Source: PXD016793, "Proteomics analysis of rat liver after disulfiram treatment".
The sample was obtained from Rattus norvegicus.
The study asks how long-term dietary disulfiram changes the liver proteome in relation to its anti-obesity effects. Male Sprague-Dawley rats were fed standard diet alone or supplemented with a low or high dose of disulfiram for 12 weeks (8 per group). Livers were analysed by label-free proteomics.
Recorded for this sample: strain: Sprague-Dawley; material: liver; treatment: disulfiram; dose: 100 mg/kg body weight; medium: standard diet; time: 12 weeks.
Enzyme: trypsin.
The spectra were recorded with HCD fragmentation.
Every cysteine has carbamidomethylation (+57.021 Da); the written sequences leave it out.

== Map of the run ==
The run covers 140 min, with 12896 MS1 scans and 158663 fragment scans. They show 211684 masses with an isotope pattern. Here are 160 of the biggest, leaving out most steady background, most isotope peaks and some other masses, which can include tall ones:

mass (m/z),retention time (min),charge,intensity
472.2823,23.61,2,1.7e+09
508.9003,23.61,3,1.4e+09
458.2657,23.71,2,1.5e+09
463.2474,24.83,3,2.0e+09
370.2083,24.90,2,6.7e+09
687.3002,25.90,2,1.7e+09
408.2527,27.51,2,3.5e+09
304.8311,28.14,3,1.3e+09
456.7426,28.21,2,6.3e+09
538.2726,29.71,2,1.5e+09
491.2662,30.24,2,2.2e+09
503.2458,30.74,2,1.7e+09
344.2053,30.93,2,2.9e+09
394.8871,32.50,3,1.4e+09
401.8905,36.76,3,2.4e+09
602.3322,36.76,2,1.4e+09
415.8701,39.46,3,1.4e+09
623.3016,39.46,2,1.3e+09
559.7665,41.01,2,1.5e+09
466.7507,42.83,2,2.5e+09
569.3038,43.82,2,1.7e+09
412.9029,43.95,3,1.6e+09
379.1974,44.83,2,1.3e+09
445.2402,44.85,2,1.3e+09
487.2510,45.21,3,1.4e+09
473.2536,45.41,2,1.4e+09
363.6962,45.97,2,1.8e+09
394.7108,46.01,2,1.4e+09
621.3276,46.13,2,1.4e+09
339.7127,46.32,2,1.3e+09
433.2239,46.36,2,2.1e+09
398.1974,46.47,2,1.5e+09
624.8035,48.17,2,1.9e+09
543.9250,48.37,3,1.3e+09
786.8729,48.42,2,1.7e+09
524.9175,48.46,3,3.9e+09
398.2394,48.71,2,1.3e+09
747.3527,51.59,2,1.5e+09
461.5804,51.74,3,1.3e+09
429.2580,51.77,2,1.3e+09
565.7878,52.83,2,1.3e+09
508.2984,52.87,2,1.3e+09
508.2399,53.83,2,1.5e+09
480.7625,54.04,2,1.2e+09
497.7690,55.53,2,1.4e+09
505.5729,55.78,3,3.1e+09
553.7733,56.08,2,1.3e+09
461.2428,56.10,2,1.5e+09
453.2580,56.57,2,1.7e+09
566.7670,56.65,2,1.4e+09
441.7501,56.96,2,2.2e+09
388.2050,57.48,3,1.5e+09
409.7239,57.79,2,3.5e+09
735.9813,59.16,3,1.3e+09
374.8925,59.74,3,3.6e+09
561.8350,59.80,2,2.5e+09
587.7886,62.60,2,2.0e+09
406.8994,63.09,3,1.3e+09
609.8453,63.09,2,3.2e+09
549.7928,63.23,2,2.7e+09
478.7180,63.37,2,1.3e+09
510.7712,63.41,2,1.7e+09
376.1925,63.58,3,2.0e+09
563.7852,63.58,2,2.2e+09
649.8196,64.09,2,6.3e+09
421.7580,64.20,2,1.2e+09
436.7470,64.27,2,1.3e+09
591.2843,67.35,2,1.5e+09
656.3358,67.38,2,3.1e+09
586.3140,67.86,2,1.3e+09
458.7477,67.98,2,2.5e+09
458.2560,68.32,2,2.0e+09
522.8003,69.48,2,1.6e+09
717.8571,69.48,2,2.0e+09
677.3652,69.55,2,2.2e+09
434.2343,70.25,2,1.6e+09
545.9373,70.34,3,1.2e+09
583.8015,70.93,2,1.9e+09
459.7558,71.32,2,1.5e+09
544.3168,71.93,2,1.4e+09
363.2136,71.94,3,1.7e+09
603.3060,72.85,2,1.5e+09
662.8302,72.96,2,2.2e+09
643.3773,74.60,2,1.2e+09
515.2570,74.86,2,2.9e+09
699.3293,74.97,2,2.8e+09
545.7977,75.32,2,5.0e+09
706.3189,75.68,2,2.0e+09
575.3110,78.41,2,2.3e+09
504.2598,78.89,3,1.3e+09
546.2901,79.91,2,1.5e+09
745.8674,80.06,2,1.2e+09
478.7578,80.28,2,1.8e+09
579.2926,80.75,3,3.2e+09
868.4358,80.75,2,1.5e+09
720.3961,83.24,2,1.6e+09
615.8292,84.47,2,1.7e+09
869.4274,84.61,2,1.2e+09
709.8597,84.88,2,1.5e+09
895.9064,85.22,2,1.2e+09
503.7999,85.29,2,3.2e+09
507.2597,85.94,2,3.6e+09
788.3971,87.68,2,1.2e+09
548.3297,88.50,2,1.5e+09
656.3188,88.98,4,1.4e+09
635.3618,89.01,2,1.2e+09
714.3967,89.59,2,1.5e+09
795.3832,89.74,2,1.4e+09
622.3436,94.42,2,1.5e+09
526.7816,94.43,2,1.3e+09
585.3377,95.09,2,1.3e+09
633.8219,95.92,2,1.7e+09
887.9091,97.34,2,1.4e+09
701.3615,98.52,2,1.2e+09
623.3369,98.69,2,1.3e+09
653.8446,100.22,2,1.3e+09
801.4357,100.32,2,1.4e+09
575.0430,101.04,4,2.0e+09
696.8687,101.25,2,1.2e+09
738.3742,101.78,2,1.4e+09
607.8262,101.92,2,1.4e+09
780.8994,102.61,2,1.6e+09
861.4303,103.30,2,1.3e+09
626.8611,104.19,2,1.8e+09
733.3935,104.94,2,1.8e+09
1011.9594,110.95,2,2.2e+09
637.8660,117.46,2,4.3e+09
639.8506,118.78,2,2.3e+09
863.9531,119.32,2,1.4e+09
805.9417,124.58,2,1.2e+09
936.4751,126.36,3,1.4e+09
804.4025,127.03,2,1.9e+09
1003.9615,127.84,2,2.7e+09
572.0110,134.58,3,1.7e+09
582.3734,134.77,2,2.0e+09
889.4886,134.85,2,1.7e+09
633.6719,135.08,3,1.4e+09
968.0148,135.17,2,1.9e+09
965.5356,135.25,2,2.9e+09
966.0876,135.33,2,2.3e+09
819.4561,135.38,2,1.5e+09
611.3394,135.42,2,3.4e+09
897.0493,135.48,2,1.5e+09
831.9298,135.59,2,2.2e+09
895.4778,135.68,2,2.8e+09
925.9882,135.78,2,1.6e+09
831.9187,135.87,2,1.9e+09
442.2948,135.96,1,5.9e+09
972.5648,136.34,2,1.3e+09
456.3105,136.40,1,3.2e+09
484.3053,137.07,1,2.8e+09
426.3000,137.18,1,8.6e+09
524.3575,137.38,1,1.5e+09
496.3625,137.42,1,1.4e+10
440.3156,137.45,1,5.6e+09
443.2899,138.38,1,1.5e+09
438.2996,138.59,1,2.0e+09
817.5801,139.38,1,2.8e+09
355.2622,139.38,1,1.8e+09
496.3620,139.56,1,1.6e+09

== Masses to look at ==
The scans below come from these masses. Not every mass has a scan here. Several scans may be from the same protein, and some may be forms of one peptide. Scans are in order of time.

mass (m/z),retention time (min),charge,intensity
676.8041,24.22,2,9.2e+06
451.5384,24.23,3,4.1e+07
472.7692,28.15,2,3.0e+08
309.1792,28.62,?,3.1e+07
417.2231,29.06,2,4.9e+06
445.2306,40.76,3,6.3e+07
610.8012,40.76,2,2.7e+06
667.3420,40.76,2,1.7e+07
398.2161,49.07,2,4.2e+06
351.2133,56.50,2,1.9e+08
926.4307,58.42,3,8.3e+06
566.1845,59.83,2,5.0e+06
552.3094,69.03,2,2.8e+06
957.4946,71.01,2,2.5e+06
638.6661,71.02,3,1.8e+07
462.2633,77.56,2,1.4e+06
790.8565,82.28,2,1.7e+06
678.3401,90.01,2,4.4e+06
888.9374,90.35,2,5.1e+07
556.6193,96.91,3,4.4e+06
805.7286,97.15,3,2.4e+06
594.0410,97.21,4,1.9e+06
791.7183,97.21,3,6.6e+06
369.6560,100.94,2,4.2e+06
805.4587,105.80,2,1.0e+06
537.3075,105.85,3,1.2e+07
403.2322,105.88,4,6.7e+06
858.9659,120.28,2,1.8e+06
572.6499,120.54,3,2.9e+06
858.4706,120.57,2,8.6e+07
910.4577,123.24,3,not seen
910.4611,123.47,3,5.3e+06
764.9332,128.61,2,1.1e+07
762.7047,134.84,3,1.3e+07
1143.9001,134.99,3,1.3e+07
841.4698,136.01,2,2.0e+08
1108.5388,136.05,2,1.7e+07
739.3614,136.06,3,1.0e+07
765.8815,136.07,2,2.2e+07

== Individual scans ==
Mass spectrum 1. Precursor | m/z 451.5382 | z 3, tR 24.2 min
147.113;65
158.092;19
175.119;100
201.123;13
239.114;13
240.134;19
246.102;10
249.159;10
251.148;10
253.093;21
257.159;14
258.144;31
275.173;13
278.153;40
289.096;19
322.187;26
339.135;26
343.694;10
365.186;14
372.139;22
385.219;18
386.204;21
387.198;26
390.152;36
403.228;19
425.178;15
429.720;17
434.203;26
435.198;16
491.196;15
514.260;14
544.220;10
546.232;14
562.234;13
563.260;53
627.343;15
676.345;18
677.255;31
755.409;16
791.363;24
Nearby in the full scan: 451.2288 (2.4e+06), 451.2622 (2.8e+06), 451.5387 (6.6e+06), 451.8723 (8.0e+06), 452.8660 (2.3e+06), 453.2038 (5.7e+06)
Putative peptide: DHHTADLCQQK
Match confidence: 99%
Protein: Protein-glutamine gamma-glutamyltransferase 2 (Tgm2, Q9WVJ6)
Fragment annotation: y1 (147.11), internal HT (239.11), b4 2+ (246.10), b2 (253.09), y2-H2O (257.16), y2-NH3 (258.14), y2 (275.17), internal CQ (289.10), b6 2+ (339.14), b3-H2O (372.14), y3-H2O (385.22), y3-NH3 (386.20), b3 (390.15), y3 (403.23), internal HTAD (425.18), b4 (491.20), b5-H2O (544.22), y4-NH3 (546.23), b5 (562.23), y4 (563.26), y5 (676.35), b6 (677.26), y6 (791.36)

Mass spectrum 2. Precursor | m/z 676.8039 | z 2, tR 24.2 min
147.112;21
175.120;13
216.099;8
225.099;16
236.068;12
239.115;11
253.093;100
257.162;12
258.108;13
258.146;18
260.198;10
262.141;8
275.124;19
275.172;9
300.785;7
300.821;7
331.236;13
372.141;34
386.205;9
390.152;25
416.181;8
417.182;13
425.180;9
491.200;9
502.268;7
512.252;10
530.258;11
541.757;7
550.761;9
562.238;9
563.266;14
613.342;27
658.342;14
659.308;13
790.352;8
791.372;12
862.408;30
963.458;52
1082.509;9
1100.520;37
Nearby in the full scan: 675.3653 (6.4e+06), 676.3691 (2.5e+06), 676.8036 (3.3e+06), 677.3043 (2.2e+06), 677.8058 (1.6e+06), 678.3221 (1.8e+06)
The same neutral mass as scan 1, in a different charge state and at about the same time. Recurring here: that scan's b2, b3, b4, b5, y1, y2, y4 and y6.
Putative peptide: DHHTADLCQQK
Match confidence: 99%
Protein: Protein-glutamine gamma-glutamyltransferase 2 (Tgm2, Q9WVJ6)
Fragment annotation: y1 (147.11), a2 (225.10), internal HT (239.12), b2 (253.09), y2-H2O (257.16), y2-NH3 (258.15), internal HH (275.12), y2 (275.17), b3-H2O (372.14), y3-NH3 (386.21), b3 (390.15), internal HTAD (425.18), b4 (491.20), y9-H2O 2+ (541.76), y9 2+ (550.76), b5 (562.24), y4 (563.27), b7 (790.35), y6 (791.37), y7 (862.41), y8 (963.46), y9-H2O (1082.51), y9 (1100.52)

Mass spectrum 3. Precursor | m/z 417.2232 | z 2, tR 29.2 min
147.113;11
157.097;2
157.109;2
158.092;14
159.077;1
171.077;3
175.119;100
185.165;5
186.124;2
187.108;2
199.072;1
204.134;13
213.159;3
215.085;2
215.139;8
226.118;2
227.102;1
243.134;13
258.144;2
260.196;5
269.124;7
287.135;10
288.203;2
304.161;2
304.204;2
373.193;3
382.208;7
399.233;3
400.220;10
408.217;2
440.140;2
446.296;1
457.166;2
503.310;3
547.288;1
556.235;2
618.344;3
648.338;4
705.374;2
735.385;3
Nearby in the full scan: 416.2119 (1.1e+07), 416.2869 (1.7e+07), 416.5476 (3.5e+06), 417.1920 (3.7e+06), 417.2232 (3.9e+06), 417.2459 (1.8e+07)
Putative peptide: QSDGSVLK
Match confidence: 99%
Protein: Protein-glutamine gamma-glutamyltransferase 2 (Tgm2, Q9WVJ6)
Fragment annotation: y1 (147.11), b2-NH3 (199.07), y4-NH3 2+ (215.14), y2 (260.20), parent-H2O 2+ (408.22), y4 (446.30), b5-H2O (457.17), b6-H2O (556.24), y6 (618.34), y7 (705.37)

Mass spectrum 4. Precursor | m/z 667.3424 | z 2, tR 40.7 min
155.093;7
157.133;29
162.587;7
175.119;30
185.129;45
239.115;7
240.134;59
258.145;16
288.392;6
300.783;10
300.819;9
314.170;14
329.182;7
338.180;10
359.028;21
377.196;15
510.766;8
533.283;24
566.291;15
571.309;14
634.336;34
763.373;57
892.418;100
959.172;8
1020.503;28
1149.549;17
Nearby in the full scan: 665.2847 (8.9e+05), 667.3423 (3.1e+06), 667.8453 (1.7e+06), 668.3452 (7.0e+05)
Putative peptide: LAEKEETGVAMR
Match confidence: 99%
Protein: Protein-glutamine gamma-glutamyltransferase 2 (Tgm2, Q9WVJ6)
Fragment annotation: a2 (157.13), y1 (175.12), b2 (185.13), internal EK-H2O (240.13), internal EK (258.15), b3 (314.17), internal AEK (329.18), y3 (377.20), y9 2+ (510.77), y5 (533.28), b5 (571.31), y6 (634.34), y7 (763.37), y8 (892.42), y9 (1020.50), y10 (1149.55)

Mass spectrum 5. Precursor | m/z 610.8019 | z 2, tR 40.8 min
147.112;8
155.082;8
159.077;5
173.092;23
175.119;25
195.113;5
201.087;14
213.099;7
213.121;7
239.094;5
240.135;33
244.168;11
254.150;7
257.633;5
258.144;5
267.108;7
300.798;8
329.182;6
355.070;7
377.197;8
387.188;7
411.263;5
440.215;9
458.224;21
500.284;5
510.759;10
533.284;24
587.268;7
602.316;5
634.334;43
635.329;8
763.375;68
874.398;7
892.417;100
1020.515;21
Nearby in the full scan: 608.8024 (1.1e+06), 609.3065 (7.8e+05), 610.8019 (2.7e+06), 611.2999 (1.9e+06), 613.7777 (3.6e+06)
Against scan 4, the neutral mass is about 113.08 Da lighter. The two peak together, so the shorter may have broken off the longer in the ion source. The peaks in common include that scan's y1, y3, y5, y6, y7, y8, y9 and y9 2+. Shifted by that mass: that scan's b3 to 201.09 (b2 here), b5 to 458.22 (b4 here).
Putative peptide: AEKEETGVAMR
Match confidence: 99%
Protein: Protein-glutamine gamma-glutamyltransferase 2 (Tgm2, Q9WVJ6)
Fragment annotation: internal TG (159.08), a2 (173.09), y1 (175.12), b2 (201.09), internal EK-H2O (240.14), internal EK (258.14), b3 (329.18), y3 (377.20), internal EKE (387.19), b4-H2O (440.22), b4 (458.22), y9 2+ (510.76), y5 (533.28), b5 (587.27), y6 (634.33), y7 (763.38), y8-H2O (874.40), y8 (892.42), y9 (1020.52)

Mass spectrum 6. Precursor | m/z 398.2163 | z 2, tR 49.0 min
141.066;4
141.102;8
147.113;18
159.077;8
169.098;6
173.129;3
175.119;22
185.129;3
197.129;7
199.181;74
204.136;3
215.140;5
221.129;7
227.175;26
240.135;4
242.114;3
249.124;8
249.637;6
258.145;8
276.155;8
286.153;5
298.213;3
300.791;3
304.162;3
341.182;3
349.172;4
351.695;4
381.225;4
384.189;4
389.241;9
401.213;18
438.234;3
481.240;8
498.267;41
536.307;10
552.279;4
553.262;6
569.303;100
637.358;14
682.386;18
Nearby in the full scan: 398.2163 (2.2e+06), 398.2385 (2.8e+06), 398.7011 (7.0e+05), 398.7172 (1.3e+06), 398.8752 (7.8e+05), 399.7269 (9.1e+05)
Putative peptide: GTTFLEK
Match confidence: 99%
Protein: Torsin-1A-interacting protein 1 (Tor1aip1, Q5PQX1)
Fragment annotation: b2-H2O (141.07), y1 (147.11), b2 (159.08), b3-H2O (242.11), y2-H2O (258.15), y2 (276.16), y3 (389.24), y4 (536.31), y5 (637.36)
Further peaks fit a co-eluting peptide: IIAPPER, 2+, precursor 398.24. Ions: y1 (175.12), b2 (227.18), b3 (298.21), y2 (304.16), y3 (401.21), y4 (498.27), y5 (569.30), y6 (682.39)

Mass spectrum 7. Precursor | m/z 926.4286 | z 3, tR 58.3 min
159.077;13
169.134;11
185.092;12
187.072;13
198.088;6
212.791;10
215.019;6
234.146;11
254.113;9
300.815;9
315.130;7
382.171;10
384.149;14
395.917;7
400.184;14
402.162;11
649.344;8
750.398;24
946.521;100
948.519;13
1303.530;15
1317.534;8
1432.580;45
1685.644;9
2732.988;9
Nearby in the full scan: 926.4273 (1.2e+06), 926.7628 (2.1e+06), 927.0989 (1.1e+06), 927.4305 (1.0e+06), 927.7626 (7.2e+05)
Putative peptide: DAQSLSEDRGEDEPSSQPVTSQTVSK
Match confidence: 90%
Protein: Torsin-1A-interacting protein 1 (Tor1aip1, Q5PQX1)
Fragment annotation: a2 (159.08), internal PS (185.09), b2 (187.07), y2 (234.15), b3 (315.13), b4-H2O (384.15), internal PSSQ (400.18), b4 (402.16), y7 (750.40), y9 (946.52), b12 (1303.53), b13 (1432.58)

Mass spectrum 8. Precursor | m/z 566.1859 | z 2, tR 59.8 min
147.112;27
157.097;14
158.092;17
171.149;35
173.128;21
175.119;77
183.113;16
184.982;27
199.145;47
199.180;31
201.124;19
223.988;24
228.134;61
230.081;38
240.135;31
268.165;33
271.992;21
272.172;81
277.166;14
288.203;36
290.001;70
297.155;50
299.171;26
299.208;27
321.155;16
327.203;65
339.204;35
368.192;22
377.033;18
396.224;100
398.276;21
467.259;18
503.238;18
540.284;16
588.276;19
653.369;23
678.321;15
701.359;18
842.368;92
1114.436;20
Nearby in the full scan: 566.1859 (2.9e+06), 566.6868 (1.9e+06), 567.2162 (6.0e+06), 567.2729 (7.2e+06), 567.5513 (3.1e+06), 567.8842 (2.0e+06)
Putative peptide: unidentified

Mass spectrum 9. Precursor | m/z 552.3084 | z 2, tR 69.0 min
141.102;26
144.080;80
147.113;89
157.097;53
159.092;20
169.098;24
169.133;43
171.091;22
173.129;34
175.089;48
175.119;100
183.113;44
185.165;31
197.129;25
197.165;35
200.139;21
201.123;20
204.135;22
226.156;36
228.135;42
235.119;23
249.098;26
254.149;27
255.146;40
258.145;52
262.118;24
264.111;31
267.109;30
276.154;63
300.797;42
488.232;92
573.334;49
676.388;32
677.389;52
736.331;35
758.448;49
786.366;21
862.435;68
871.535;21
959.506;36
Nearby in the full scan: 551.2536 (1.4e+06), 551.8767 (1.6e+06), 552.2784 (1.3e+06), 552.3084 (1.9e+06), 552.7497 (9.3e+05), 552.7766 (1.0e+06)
Putative peptide: KIFNIPDEK
Match confidence: 70%
Protein: Ubiquitin carboxyl-terminal hydrolase 15 (Usp15, Q9R085), if the peptide is right
Fragment annotation: y1 (147.11), y2-H2O (258.15), y2 (276.15), y4 (488.23), y7 (862.44)

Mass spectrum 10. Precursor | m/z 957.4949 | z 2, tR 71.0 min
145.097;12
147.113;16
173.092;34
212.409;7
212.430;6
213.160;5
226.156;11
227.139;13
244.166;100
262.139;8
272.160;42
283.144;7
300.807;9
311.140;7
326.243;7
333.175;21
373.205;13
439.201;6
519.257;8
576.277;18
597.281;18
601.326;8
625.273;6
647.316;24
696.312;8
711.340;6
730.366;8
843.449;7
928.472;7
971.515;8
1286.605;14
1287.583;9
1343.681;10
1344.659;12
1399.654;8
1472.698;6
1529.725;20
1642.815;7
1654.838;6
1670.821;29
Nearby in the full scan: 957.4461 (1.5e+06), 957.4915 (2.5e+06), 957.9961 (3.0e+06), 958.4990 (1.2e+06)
Putative peptide: TAVLGEGDTVQLENKDPK
Match confidence: 99%
Protein: Pirin (Pir, Q5M827)
Fragment annotation: a2 (145.10), y1 (147.11), b2 (173.09), internal VL (213.16), y2-H2O (226.16), y2-NH3 (227.14), y2 (244.17), b3 (272.16), y5 (601.33), y6 (730.37), y7 (843.45), y8 (971.52), y12 (1343.68), y13 (1472.70), y14 (1529.73), y15 (1642.82), b16 (1670.82)

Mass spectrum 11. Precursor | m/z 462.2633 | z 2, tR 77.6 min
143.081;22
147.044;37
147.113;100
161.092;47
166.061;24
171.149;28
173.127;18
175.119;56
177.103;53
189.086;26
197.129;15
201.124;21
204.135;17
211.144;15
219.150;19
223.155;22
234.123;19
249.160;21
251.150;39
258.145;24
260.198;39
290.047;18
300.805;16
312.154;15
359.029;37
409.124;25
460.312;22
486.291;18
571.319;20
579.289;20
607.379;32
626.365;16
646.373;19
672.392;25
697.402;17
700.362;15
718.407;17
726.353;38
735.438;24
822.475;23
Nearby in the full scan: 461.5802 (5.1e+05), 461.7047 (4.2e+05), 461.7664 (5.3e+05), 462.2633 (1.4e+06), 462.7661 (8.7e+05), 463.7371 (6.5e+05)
Putative peptide: TSQFSILK
Match confidence: 99%
Protein: N-acetylated alpha-linked acidic dipeptidase-like 2 (Naaladl2, A0A8I6ACN8)
Fragment annotation: y1 (147.11), a2 (161.09), b2 (189.09), y2 (260.20), y4 (460.31), y5 (607.38), y6-NH3 (718.41), y6 (735.44), y7 (822.48)

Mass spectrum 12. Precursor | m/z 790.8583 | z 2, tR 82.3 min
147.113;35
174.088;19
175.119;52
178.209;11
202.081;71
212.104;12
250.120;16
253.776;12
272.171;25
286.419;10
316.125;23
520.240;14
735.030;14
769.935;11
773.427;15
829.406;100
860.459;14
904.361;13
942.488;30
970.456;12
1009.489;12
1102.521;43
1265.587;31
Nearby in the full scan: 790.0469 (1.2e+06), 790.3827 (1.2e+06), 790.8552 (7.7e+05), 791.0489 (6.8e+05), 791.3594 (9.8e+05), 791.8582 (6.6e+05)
Putative peptide: NSNYCLPSYTAYK
Match confidence: 95%
Protein: Ubiquitin carboxyl-terminal hydrolase 15 (Usp15, Q9R085)
Fragment annotation: y1 (147.11), a2 (174.09), b2 (202.08), b3 (316.13), internal PSYTA (520.24), y7 (829.41), y8 (942.49), y9 (1102.52), y10 (1265.59)

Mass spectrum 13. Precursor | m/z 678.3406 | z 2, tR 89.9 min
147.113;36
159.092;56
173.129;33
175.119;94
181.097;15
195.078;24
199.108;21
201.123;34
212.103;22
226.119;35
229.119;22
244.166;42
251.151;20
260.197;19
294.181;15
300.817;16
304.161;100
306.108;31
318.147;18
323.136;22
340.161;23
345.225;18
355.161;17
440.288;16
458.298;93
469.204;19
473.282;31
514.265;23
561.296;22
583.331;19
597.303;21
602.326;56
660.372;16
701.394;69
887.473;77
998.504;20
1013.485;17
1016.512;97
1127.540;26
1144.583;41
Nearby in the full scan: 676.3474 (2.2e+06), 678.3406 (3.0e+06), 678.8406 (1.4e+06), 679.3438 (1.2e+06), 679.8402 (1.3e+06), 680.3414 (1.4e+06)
Putative peptide: NPQEWVEQAVR
Match confidence: 99%
Protein: Torsin-1A-interacting protein 1 (Tor1aip1, Q5PQX1)
Fragment annotation: Imm-W (159.09), y1 (175.12), b2-NH3 (195.08), internal VE-CO (201.12), b2 (212.10), internal PQ (226.12), internal VE (229.12), b3-NH3 (323.14), b3 (340.16), y3 (345.23), internal PQE (355.16), b4 (469.20), y4 (473.28), y5 (602.33), y6 (701.39), y7 (887.47), y8-H2O (998.50), y8 (1016.51), y9-NH3 (1127.54), y9 (1144.58)

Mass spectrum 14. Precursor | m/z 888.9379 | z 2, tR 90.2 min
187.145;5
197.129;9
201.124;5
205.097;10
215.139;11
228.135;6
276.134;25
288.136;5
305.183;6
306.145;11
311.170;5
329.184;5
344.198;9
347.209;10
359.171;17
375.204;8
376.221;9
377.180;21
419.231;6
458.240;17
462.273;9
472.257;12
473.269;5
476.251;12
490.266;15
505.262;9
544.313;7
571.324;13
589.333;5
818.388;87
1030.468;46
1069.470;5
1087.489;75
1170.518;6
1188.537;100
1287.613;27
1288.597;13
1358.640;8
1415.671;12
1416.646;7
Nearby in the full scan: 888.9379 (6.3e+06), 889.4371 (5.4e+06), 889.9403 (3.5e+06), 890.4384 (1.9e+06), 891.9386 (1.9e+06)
Putative peptide: LTFGAVTGPDPSEEAGTK
Match confidence: 99%
Protein: Protein-glutamine gamma-glutamyltransferase 2 (Tgm2, Q9WVJ6)
Fragment annotation: a2 (187.15), b2-H2O (197.13), internal VT (201.12), internal FG (205.10), b2 (215.14), internal GAV (228.14), internal FGA (276.13), internal TFG-H2O (288.14), y3 (305.18), internal TFG (306.15), internal GAVT (329.18), b3-H2O (344.20), internal FGAV (375.20), y4 (376.22), internal TFGA (377.18), b4 (419.23), a5 (462.27), b5-H2O (472.26), b5 (490.27), y5 (505.26), b6-H2O (571.32), b6 (589.33), y8 (818.39), y10 (1030.47), y11-H2O (1069.47), y11 (1087.49), y12-H2O (1170.52), y12 (1188.54), y13 (1287.61), y14 (1358.64), y15 (1415.67)

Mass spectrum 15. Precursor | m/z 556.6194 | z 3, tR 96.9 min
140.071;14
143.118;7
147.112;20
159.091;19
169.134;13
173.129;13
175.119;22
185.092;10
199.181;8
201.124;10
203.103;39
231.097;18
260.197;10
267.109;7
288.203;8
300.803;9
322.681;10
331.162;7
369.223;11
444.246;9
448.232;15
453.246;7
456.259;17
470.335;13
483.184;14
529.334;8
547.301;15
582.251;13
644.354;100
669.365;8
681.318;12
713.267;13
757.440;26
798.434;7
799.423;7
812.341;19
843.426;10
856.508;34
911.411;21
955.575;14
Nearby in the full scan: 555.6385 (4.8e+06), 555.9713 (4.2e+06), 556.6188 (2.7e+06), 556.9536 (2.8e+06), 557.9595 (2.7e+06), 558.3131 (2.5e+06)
Putative peptide: TEDTEHVVIPVCLR
Match confidence: 99%
Protein: Ubiquitin carboxyl-terminal hydrolase 15 (Usp15, Q9R085)
Fragment annotation: y1 (175.12), a2 (203.10), b2 (231.10), internal EH (267.11), y2 (288.20), y5 2+ (322.68), y3 (448.23), internal DTEH (483.18), y4 (547.30), y5 (644.35), b6 (713.27), y6 (757.44), b7 (812.34), y7 (856.51), b8 (911.41), y8 (955.58)

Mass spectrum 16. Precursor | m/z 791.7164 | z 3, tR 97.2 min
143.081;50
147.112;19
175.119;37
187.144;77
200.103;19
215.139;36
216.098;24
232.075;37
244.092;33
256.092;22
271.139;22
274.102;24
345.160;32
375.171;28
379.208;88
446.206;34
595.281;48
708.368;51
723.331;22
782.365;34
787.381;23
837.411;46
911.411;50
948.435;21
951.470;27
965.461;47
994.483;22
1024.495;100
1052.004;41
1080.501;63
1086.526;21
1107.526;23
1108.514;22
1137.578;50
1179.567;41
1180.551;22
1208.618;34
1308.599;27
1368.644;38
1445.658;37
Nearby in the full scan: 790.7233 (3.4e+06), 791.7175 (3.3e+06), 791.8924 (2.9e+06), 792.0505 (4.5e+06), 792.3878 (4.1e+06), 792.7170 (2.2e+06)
Putative peptide: AAQDSDLVKHEVDQELTDGFR
Match confidence: 99%
Protein: Torsin-1A-interacting protein 1 (Tor1aip1, Q5PQX1)
Fragment annotation: b2 (143.08), y1 (175.12), internal AQ (200.10), internal QD-CO (216.10), internal QD (244.09), internal TDG-H2O (256.09), b3 (271.14), internal TDG (274.10), y3 (379.21), y5 (595.28), y6 (708.37), y12 2+ (723.33), b8-H2O (782.37), y13 2+ (787.38), y7 (837.41), y8-NH3 (948.44), y8 (965.46), y17 2+ (994.48), y18 2+ (1052.00), y9 (1080.50), y19-NH3 2+ (1107.53), y10 (1179.57), y11 (1308.60), y12 (1445.66)
Further peaks fit a co-eluting peptide: TICAILENYQTEK, 2+, precursor 791.89. Ions: y1 (147.11), b2 (215.14), b3 (375.17), b4 (446.21), y7 (911.41), y8 (1024.50), y9 (1137.58), y10 (1208.62), y11 (1368.64)

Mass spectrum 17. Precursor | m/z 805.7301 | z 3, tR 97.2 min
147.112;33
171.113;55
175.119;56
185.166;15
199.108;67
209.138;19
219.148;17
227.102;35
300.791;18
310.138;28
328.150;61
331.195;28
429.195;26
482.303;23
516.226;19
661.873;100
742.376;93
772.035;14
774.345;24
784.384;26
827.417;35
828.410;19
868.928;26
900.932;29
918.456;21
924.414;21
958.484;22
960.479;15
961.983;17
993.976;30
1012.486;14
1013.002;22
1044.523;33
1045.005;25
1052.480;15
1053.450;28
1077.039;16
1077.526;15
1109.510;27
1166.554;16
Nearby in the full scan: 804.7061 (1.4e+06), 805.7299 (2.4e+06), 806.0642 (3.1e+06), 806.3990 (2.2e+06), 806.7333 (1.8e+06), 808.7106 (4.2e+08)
Putative peptide: TPETSVM[Oxidation]SEDPISNLCRPPLR
Match confidence: 90%
Protein: Torsin-1A-interacting protein 1 (Tor1aip1, Q5PQX1)
Fragment annotation: a2 (171.11), y1 (175.12), b2 (199.11), internal PE (227.10), b3-H2O (310.14), b3 (328.15), b4 (429.20), y4 (482.30), b5 (516.23), y11 2+ (661.87), y20 3+ (772.04), parent-CH4SO 3+ (784.38), y14 2+ (827.42), y15 2+ (900.93), y17-CH4SO 2+ (961.98), y17 2+ (993.98), y18 2+ (1044.52)

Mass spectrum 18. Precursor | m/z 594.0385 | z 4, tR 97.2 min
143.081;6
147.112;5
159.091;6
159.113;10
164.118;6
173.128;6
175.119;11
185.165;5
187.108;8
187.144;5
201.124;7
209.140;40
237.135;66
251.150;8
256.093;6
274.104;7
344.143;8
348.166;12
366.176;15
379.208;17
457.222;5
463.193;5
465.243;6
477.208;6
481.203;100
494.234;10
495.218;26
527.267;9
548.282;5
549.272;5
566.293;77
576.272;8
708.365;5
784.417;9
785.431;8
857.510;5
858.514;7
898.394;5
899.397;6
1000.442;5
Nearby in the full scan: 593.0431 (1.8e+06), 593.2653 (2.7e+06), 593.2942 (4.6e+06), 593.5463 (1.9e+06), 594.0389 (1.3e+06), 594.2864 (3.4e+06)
The same neutral mass as scan 16, in a different charge state and at about the same time. Shared peaks include that scan's b2, y1, y3 and y6.
Putative peptide: AAQDSDLVKHEVDQELTDGFR
Match confidence: 90%
Protein: Torsin-1A-interacting protein 1 (Tor1aip1, Q5PQX1)
Fragment annotation: b2 (143.08), y1 (175.12), y3 (379.21), y4-NH3 (477.21), y4 (494.23), y6 (708.37)

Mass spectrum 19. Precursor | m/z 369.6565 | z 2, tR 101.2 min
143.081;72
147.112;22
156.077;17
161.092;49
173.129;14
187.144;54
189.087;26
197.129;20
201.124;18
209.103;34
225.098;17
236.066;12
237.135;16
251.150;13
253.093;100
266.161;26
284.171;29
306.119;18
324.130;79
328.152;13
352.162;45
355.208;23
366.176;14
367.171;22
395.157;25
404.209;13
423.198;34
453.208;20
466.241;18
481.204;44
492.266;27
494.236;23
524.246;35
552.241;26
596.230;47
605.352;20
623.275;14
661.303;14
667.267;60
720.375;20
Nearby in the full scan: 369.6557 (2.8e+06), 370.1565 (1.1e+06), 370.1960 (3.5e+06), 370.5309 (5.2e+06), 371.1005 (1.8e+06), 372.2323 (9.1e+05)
Putative peptide: AASDSCK
Match confidence: 40%
Protein: Zinc finger protein 532 (Zfp532, A0A0G2JZQ5), if the peptide is right
Fragment annotation: b2 (143.08), y1 (147.11), y5 (596.23), y6 (667.27)

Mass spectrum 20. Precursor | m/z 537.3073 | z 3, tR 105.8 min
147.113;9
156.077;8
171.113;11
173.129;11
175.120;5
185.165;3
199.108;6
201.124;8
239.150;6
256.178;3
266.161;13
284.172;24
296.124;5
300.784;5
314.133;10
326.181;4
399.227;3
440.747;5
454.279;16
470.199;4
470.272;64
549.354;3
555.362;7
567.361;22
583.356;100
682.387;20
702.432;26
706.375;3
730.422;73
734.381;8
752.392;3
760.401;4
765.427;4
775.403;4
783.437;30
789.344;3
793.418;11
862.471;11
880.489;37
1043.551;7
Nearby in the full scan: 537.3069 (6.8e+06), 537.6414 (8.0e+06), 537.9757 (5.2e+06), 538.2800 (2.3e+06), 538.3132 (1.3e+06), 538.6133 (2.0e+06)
Putative peptide: VRVDLFPTDIGLHK
Match confidence: 99%
Protein: Protein-glutamine gamma-glutamyltransferase 2 (Tgm2, Q9WVJ6)
Fragment annotation: y1 (147.11), internal IG (171.11), internal PT (199.11), b2-NH3 (239.15), b2 (256.18), y2-H2O (266.16), y2 (284.17), internal PTD-H2O (296.12), internal PTD (314.13), internal DIGL (399.23), y8 2+ (440.75), y4 (454.28), b4 (470.27), a5 (555.36), y5 (567.36), b5 (583.36), y6 (682.39), a6 (702.43), b6 (730.42), y7-H2O (765.43), y7 (783.44), y8-H2O (862.47), y8 (880.49), b9 (1043.55)

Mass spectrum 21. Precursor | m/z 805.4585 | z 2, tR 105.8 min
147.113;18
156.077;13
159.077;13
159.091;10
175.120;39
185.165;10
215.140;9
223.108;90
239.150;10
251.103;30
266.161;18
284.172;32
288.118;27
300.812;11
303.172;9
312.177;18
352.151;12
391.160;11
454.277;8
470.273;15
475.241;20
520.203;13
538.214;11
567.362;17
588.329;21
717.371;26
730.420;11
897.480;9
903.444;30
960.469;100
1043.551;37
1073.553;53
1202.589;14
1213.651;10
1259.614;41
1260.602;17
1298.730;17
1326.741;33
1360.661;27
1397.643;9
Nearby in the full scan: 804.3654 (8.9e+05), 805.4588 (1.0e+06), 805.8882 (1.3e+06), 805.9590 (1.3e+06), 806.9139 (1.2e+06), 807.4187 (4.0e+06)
Same neutral mass as scan 20, at another charge and at about the same time. Recurring here: that scan's b4, b6, b9, y1, y2, y4 and y5.
Putative peptide: VRVDLFPTDIGLHK
Match confidence: 99%
Protein: Protein-glutamine gamma-glutamyltransferase 2 (Tgm2, Q9WVJ6)
Fragment annotation: y1 (147.11), b2-NH3 (239.15), y2-H2O (266.16), y2 (284.17), y4 (454.28), b4 (470.27), y5 (567.36), b6 (730.42), b9 (1043.55), b11 (1213.65), b12 (1326.74)

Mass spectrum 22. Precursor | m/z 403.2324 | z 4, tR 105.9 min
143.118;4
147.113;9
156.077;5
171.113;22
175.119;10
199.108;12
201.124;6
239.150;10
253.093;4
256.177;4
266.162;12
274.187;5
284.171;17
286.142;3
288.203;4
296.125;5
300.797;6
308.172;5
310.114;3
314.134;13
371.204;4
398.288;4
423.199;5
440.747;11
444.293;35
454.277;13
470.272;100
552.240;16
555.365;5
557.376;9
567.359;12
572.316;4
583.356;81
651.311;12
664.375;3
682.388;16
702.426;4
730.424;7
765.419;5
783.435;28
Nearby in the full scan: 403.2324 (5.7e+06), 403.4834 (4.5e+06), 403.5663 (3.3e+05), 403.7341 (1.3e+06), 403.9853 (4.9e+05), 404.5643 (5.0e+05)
The same neutral mass as scan 20, at another charge and at about the same time. Recurring here: scan 20's b6, y1, y2, y4, y5, y6, y7 and y8 2+.
Putative peptide: VRVDLFPTDIGLHK
Match confidence: 99%
Protein: Protein-glutamine gamma-glutamyltransferase 2 (Tgm2, Q9WVJ6)
Fragment annotation: internal IG-CO (143.12), y1 (147.11), internal IG (171.11), internal PT (199.11), b2-NH3 (239.15), b2 (256.18), y2-H2O (266.16), y2 (284.17), internal DIG (286.14), internal PTD-H2O (296.13), internal GLH (308.17), internal PTD (314.13), internal RVD (371.20), y8 2+ (440.75), y4 (454.28), b4 (470.27), a5 (555.37), y5 (567.36), b5 (583.36), y6-H2O (664.38), y6 (682.39), a6 (702.43), b6 (730.42), y7-H2O (765.42), y7 (783.44)

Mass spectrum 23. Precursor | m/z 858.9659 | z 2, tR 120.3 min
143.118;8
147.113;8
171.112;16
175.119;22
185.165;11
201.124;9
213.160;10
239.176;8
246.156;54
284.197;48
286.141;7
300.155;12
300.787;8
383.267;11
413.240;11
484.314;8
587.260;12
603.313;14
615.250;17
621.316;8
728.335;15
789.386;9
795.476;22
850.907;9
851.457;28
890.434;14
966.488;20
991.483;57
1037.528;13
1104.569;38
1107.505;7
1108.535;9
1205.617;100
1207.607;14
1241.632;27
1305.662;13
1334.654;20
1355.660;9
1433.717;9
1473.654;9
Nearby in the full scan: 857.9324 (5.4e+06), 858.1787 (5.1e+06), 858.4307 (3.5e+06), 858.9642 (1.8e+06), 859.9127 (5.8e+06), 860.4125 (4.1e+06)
Putative peptide: GLLVEPAAN[Deamidated]SYLLAER
Match confidence: 98%
Protein: Protein-glutamine gamma-glutamyltransferase 2 (Tgm2, Q9WVJ6)
Fragment annotation: a2 (143.12), b2 (171.11), y1 (175.12), internal LV-CO (185.17), internal LV (213.16), b3 (284.20), b4 (383.27), y11 2+ (603.31), y7 (851.46), y8 (966.49), y9 (1037.53), y11 (1205.62), y12 (1334.65), y13 (1433.72)

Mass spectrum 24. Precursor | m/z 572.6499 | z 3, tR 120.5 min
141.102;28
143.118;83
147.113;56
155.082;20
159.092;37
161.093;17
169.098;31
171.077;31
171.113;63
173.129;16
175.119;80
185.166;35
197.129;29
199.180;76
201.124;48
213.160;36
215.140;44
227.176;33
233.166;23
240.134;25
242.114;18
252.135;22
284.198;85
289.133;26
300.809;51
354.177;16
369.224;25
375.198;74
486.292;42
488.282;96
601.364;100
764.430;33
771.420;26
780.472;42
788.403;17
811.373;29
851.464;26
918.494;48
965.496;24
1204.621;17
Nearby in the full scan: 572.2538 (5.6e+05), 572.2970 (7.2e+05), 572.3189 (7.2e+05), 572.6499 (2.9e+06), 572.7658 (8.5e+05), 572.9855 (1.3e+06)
Relative to scan 23, the neutral mass is about 0.99 Da lighter. Recurring here: scan 23's b2, b3, y1 and y7. Moved by the same mass: scan 23's y8 to 965.50, y11 to 1204.62.
Putative peptide: GLLVEPAANSYLLAER
Match confidence: 99%
Protein: Protein-glutamine gamma-glutamyltransferase 2 (Tgm2, Q9WVJ6)
Fragment annotation: internal PA-CO (141.10), a2 (143.12), internal PA (169.10), b2 (171.11), y1 (175.12), internal LV-CO (185.17), internal LL-CO (199.18), internal LV (213.16), internal LL (227.18), internal PAA (240.13), b3 (284.20), internal PAAN (354.18), y3 (375.20), y4 (488.28), y5 (601.36), y6 (764.43), y7 (851.46), y8 (965.50), y11 (1204.62)

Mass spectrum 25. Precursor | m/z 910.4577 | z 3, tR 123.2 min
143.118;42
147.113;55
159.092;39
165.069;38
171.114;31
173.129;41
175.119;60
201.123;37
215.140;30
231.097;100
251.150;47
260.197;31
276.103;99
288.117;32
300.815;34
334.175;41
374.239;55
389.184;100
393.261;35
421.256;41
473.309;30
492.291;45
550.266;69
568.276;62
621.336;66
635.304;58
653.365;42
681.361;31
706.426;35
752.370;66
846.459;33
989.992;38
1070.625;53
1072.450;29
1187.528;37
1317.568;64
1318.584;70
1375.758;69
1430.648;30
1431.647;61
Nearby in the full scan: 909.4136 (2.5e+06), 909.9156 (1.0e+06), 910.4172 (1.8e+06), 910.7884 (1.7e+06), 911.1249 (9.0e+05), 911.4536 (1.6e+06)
Putative peptide: GILHAEMPCSEEPAHGLQLWVNLK
Match confidence: 90%
Protein: Pirin (Pir, Q5M827)
Fragment annotation: a2 (143.12), y1 (147.11), Imm-W (159.09), b2 (171.11), y2 (260.20), y3 (374.24), a4 (393.26), b4 (421.26), y4 (473.31), b5 (492.29), b6 (621.34), b7 (752.37), y9 (1070.63)

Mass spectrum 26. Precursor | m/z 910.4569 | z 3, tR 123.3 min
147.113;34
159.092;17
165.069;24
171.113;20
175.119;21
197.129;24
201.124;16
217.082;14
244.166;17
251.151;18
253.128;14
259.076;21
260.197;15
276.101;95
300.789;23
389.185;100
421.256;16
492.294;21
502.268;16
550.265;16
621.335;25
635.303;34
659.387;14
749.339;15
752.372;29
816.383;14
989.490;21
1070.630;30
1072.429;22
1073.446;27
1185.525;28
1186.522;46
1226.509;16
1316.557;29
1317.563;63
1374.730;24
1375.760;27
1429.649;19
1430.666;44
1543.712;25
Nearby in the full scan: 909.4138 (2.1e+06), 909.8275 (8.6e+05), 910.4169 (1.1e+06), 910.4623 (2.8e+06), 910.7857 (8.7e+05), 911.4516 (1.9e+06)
The same precursor as scan 25 and at about the same time. Recurring here: that scan's b2, b4, b5, b6, b7, y1, y2 and y9.
Putative peptide: GILHAEMPCSEEPAHGLQLWVNLK
Match confidence: 90%
Protein: Pirin (Pir, Q5M827)
Fragment annotation: y1 (147.11), Imm-W (159.09), b2 (171.11), y2 (260.20), b4 (421.26), b5 (492.29), b6 (621.34), y5 (659.39), b7 (752.37), y17 2+ (989.49), y9 (1070.63), y12 (1375.76)
Further peaks fit a co-eluting peptide: M[Oxidation]QLIMLCYNPDFEK, 2+, precursor 909.42. Ions: b2 (276.10), b3 (389.19), b4 (502.27), y5 (635.30), y9 (1185.53), y10 (1316.56), y11 (1429.65)

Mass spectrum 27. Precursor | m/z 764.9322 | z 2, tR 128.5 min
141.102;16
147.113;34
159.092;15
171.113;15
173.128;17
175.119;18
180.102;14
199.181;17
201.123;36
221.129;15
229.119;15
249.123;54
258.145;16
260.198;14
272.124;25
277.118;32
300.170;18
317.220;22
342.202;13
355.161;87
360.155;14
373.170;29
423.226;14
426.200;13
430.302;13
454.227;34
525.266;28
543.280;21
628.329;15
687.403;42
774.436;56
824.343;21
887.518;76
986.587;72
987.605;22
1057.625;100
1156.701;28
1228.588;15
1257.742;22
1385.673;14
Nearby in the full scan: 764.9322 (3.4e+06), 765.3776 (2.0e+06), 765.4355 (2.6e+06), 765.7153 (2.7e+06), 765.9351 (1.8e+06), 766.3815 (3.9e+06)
Putative peptide: DGVTVAVISGEALGIK
Match confidence: 99%
Protein: Pirin (Pir, Q5M827)
Fragment annotation: y1 (147.11), internal VA (171.11), internal VT-CO (173.13), internal VT (201.12), internal GVT (258.15), y2 (260.20), b3 (272.12), y3 (317.22), b4-H2O (355.16), b4 (373.17), y4 (430.30), b5-H2O (454.23), b6-H2O (525.27), b6 (543.28), y7 (687.40), y8 (774.44), y9 (887.52), y10 (986.59), y11 (1057.63), y12 (1156.70), y13 (1257.74)

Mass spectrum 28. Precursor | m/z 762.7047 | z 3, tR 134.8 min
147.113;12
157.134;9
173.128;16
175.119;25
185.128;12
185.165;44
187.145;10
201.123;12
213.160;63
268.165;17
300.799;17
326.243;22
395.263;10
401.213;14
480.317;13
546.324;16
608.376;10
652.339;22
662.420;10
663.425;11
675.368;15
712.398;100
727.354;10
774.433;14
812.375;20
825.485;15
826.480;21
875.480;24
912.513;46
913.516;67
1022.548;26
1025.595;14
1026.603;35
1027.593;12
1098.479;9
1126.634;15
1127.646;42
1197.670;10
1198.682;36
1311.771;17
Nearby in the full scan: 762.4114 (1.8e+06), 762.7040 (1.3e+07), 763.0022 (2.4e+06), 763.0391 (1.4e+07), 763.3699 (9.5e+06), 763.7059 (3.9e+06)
Putative peptide: NPLSDSLYDCVFTVEGAGLTK
Match confidence: 90%
Protein: Protein-glutamine gamma-glutamyltransferase 2 (Tgm2, Q9WVJ6)
Fragment annotation: y1 (147.11), y4-NH3 2+ (201.12), y6 (546.32), y7 (675.37), b7 (727.35), y8 (774.43), y9 (875.48), y10 (1022.55)
Further peaks fit a co-eluting peptide: VLLATLSIPITPER, 2+, precursor 761.96. Ions: y1 (175.12), b2 (213.16), b3 (326.24), y3 (401.21), y6 (712.40), y7 (825.49), y8 (912.51), y9 (1025.60)

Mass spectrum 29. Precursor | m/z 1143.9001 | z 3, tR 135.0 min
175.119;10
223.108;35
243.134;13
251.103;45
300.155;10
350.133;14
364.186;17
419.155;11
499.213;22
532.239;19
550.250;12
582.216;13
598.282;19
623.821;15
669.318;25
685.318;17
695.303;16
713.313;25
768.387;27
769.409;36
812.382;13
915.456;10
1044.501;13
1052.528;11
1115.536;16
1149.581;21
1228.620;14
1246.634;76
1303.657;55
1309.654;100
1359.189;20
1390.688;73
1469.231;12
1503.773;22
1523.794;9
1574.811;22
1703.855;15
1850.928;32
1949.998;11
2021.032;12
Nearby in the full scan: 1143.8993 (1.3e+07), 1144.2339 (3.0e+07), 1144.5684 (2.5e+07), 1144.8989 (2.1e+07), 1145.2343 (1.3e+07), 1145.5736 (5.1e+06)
Putative peptide: SYIEGYVPSQADVAVFEAISGPPPADLCHALR
Match confidence: 99%
Protein: Elongation factor 1-beta (Eef1b2, A6IPG1)
Fragment annotation: y1 (175.12), a2 (223.11), internal IE (243.13), b2 (251.10), internal IEG (300.16), internal EGY (350.13), b3 (364.19), internal PSQAD (499.21), b5-H2O (532.24), b5 (550.25), internal PSQADV (598.28), y11 2+ (623.82), a6 (685.32), b6-H2O (695.30), b6 (713.31), y6 (769.41), b7 (812.38), y9 (1052.53), y10 (1149.58), y11-H2O (1228.62), y11 (1246.63), y12 (1303.66), y25 2+ (1309.65), y26 2+ (1359.19), y13 (1390.69), y28 2+ (1469.23), y14 (1503.77), y15 (1574.81), y16 (1703.86), y17 (1850.93), y18 (1950.00), y19 (2021.03)

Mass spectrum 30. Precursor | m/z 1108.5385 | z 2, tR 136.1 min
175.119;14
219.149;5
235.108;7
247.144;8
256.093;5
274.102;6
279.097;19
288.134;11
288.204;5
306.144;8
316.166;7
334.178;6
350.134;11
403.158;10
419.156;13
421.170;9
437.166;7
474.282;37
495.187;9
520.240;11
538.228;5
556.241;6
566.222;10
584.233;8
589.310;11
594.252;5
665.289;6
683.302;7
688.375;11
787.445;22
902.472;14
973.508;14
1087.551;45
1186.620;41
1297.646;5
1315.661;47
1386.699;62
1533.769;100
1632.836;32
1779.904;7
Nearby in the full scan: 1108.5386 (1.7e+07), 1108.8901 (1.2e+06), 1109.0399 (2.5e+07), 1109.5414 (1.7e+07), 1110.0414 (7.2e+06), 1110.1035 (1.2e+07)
Putative peptide: YDASFVFAEVNADVVDWIR
Match confidence: 99%
Protein: Protein-glutamine gamma-glutamyltransferase 2 (Tgm2, Q9WVJ6)
Fragment annotation: y1 (175.12), internal FV-CO (219.15), internal SF (235.11), internal FV (247.14), internal DAS-H2O (256.09), internal DAS (274.10), b2 (279.10), internal ASF-H2O (288.13), y2 (288.20), internal ASF (306.14), internal SFV-H2O (316.17), internal SFV (334.18), b3 (350.13), b4-H2O (419.16), internal DASF (421.17), b4 (437.17), y3 (474.28), a5 (556.24), b5-H2O (566.22), b5 (584.23), y4 (589.31), b6-H2O (665.29), b6 (683.30), y5 (688.38), y6 (787.45), y7 (902.47), y8 (973.51), y9 (1087.55), y10 (1186.62), y11-H2O (1297.65), y11 (1315.66), y12 (1386.70), y13 (1533.77), y14 (1632.84), y15 (1779.90)

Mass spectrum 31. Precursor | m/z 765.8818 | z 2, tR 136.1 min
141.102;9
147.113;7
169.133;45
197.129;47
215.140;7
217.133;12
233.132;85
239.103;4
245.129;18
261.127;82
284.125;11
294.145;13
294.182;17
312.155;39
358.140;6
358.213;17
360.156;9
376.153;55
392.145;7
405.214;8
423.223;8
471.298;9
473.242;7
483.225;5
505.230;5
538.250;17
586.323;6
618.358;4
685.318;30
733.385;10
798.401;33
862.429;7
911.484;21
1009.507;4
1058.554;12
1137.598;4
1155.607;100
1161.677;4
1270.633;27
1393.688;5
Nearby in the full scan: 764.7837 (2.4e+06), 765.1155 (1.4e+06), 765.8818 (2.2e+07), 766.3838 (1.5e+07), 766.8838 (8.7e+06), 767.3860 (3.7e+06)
Putative peptide: M[Oxidation]LDPFLLFDEFK
Match confidence: 99%
Protein: Pirin (Pir, Q5M827)
Fragment annotation: y1 (147.11), b2-CH4SO (197.13), internal PF-CO (217.13), a2 (233.13), internal PF (245.13), b2 (261.13), y2 (294.18), b3-CH4SO (312.16), b3-H2O (358.14), internal PFL (358.21), internal DPF (360.16), b3 (376.15), internal FDE (392.15), y3-H2O (405.21), y3 (423.22), internal PFLL (471.30), internal LDPF (473.24), internal LFDE (505.23), y4 (538.25), y5 (685.32), y6 (798.40), y7 (911.48), y8 (1058.55), y9-H2O (1137.60), y9 (1155.61), y10 (1270.63)

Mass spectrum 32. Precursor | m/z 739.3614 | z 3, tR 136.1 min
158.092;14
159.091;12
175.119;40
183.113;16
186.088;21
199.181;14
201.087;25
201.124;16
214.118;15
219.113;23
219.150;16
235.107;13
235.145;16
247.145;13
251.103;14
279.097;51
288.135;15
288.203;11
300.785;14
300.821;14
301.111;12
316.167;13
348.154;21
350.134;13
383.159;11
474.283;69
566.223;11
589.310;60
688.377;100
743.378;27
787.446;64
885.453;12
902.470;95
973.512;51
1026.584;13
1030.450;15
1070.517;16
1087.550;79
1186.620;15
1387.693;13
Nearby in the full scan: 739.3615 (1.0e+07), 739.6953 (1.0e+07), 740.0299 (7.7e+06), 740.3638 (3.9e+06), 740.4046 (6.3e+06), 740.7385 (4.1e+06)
Same neutral mass as scan 30, at another charge and at about the same time. The peaks in common include scan 30's y3, y4, y5, y6, y7, y8, y9 and y10.
Putative peptide: YDASFVFAEVNADVVDWIR
Match confidence: 99%
Protein: Protein-glutamine gamma-glutamyltransferase 2 (Tgm2, Q9WVJ6)
Fragment annotation: y1-NH3 (158.09), Imm-W (159.09), y1 (175.12), internal NA (186.09), internal AE (201.09), internal VN (214.12), internal FA (219.11), internal FV-CO (219.15), internal SF (235.11), internal FV (247.15), a2 (251.10), b2 (279.10), y2 (288.20), internal NAD (301.11), internal FAE (348.15), b3 (350.13), y3 (474.28), b5-H2O (566.22), y4 (589.31), y5 (688.38), y6 (787.45), y7-NH3 (885.45), y7 (902.47), y8 (973.51), b9 (1030.45), y9-NH3 (1070.52), y9 (1087.55), y10 (1186.62)

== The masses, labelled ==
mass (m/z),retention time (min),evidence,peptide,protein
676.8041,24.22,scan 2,DHHTADLCQQK,Tgm2
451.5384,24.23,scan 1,DHHTADLCQQK,Tgm2
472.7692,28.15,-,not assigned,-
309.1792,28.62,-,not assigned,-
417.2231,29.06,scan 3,QSDGSVLK,Tgm2
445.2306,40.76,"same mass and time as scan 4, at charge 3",LAEKEETGVAMR,Tgm2
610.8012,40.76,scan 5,AEKEETGVAMR,Tgm2
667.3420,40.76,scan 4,LAEKEETGVAMR,Tgm2
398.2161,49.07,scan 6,GTTFLEK,Tor1aip1
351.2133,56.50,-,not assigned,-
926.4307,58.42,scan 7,DAQSLSEDRGEDEPSSQPVTSQTVSK,Tor1aip1
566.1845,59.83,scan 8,not assigned,-
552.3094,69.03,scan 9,KIFNIPDEK (uncertain),"Usp15, if the peptide is right"
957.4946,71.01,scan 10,TAVLGEGDTVQLENKDPK,Pir
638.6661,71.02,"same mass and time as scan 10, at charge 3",TAVLGEGDTVQLENKDPK,Pir
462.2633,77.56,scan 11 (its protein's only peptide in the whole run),TSQFSILK,Naaladl2 (rests on one peptide)
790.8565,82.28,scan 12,NSNYCLPSYTAYK,Usp15
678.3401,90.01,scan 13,NPQEWVEQAVR,Tor1aip1
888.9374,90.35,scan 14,LTFGAVTGPDPSEEAGTK,Tgm2
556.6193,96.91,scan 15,TEDTEHVVIPVCLR,Usp15
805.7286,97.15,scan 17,TPETSVM[Oxidation]SEDPISNLCRPPLR,Tor1aip1
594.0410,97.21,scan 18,AAQDSDLVKHEVDQELTDGFR,Tor1aip1
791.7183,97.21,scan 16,AAQDSDLVKHEVDQELTDGFR,Tor1aip1
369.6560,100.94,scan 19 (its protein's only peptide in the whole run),AASDSCK (only a guess),"Zfp532, if the peptide is right (rests on one peptide)"
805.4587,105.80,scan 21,VRVDLFPTDIGLHK,Tgm2
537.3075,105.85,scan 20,VRVDLFPTDIGLHK,Tgm2
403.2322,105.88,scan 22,VRVDLFPTDIGLHK,Tgm2
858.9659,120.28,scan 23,GLLVEPAAN[Deamidated]SYLLAER,Tgm2
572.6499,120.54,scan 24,GLLVEPAANSYLLAER,Tgm2
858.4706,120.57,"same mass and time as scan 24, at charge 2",GLLVEPAANSYLLAER,Tgm2
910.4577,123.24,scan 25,GILHAEMPCSEEPAHGLQLWVNLK,Pir
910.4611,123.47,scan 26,GILHAEMPCSEEPAHGLQLWVNLK,Pir
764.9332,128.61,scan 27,DGVTVAVISGEALGIK,Pir
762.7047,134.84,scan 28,NPLSDSLYDCVFTVEGAGLTK,Tgm2
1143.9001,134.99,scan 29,SYIEGYVPSQADVAVFEAISGPPPADLCHALR,Eef1b2
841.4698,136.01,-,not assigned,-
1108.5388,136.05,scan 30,YDASFVFAEVNADVVDWIR,Tgm2
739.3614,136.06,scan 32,YDASFVFAEVNADVVDWIR,Tgm2
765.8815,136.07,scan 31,M[Oxidation]LDPFLLFDEFK,Pir

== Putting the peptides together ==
- Scans 1, 2, 3, 4, 5, 14, 20, 21, 22, 23, 24, 28, 30 and 32: 9 peptides of Protein-glutamine gamma-glutamyltransferase 2 (Tgm2, Q9WVJ6). These scans cover residues 20-30, 57-74, 388-414, 465-476, 564-579, 610-630 and 649-662 of its 686 residues.
- Scans 6, 7, 13, 16, 17 and 18: 5 peptides of Torsin-1A-interacting protein 1 (Tor1aip1, Q5PQX1). These scans cover residues 152-177, 182-202, 287-297, 390-396 and 450-470 of its 583 residues.
- Scans 10, 25, 26, 27 and 31: 4 peptides of Pirin (Pir, Q5M827). These scans cover residues 35-46, 98-121, 145-160 and 217-234 of its 291 residues.
- Scans 12 and 15: 2 peptides of Ubiquitin carboxyl-terminal hydrolase 15 (Usp15, Q9R085). These scans cover residues 231-243 and 530-543 of its 952 residues. Scan 9 may belong here too.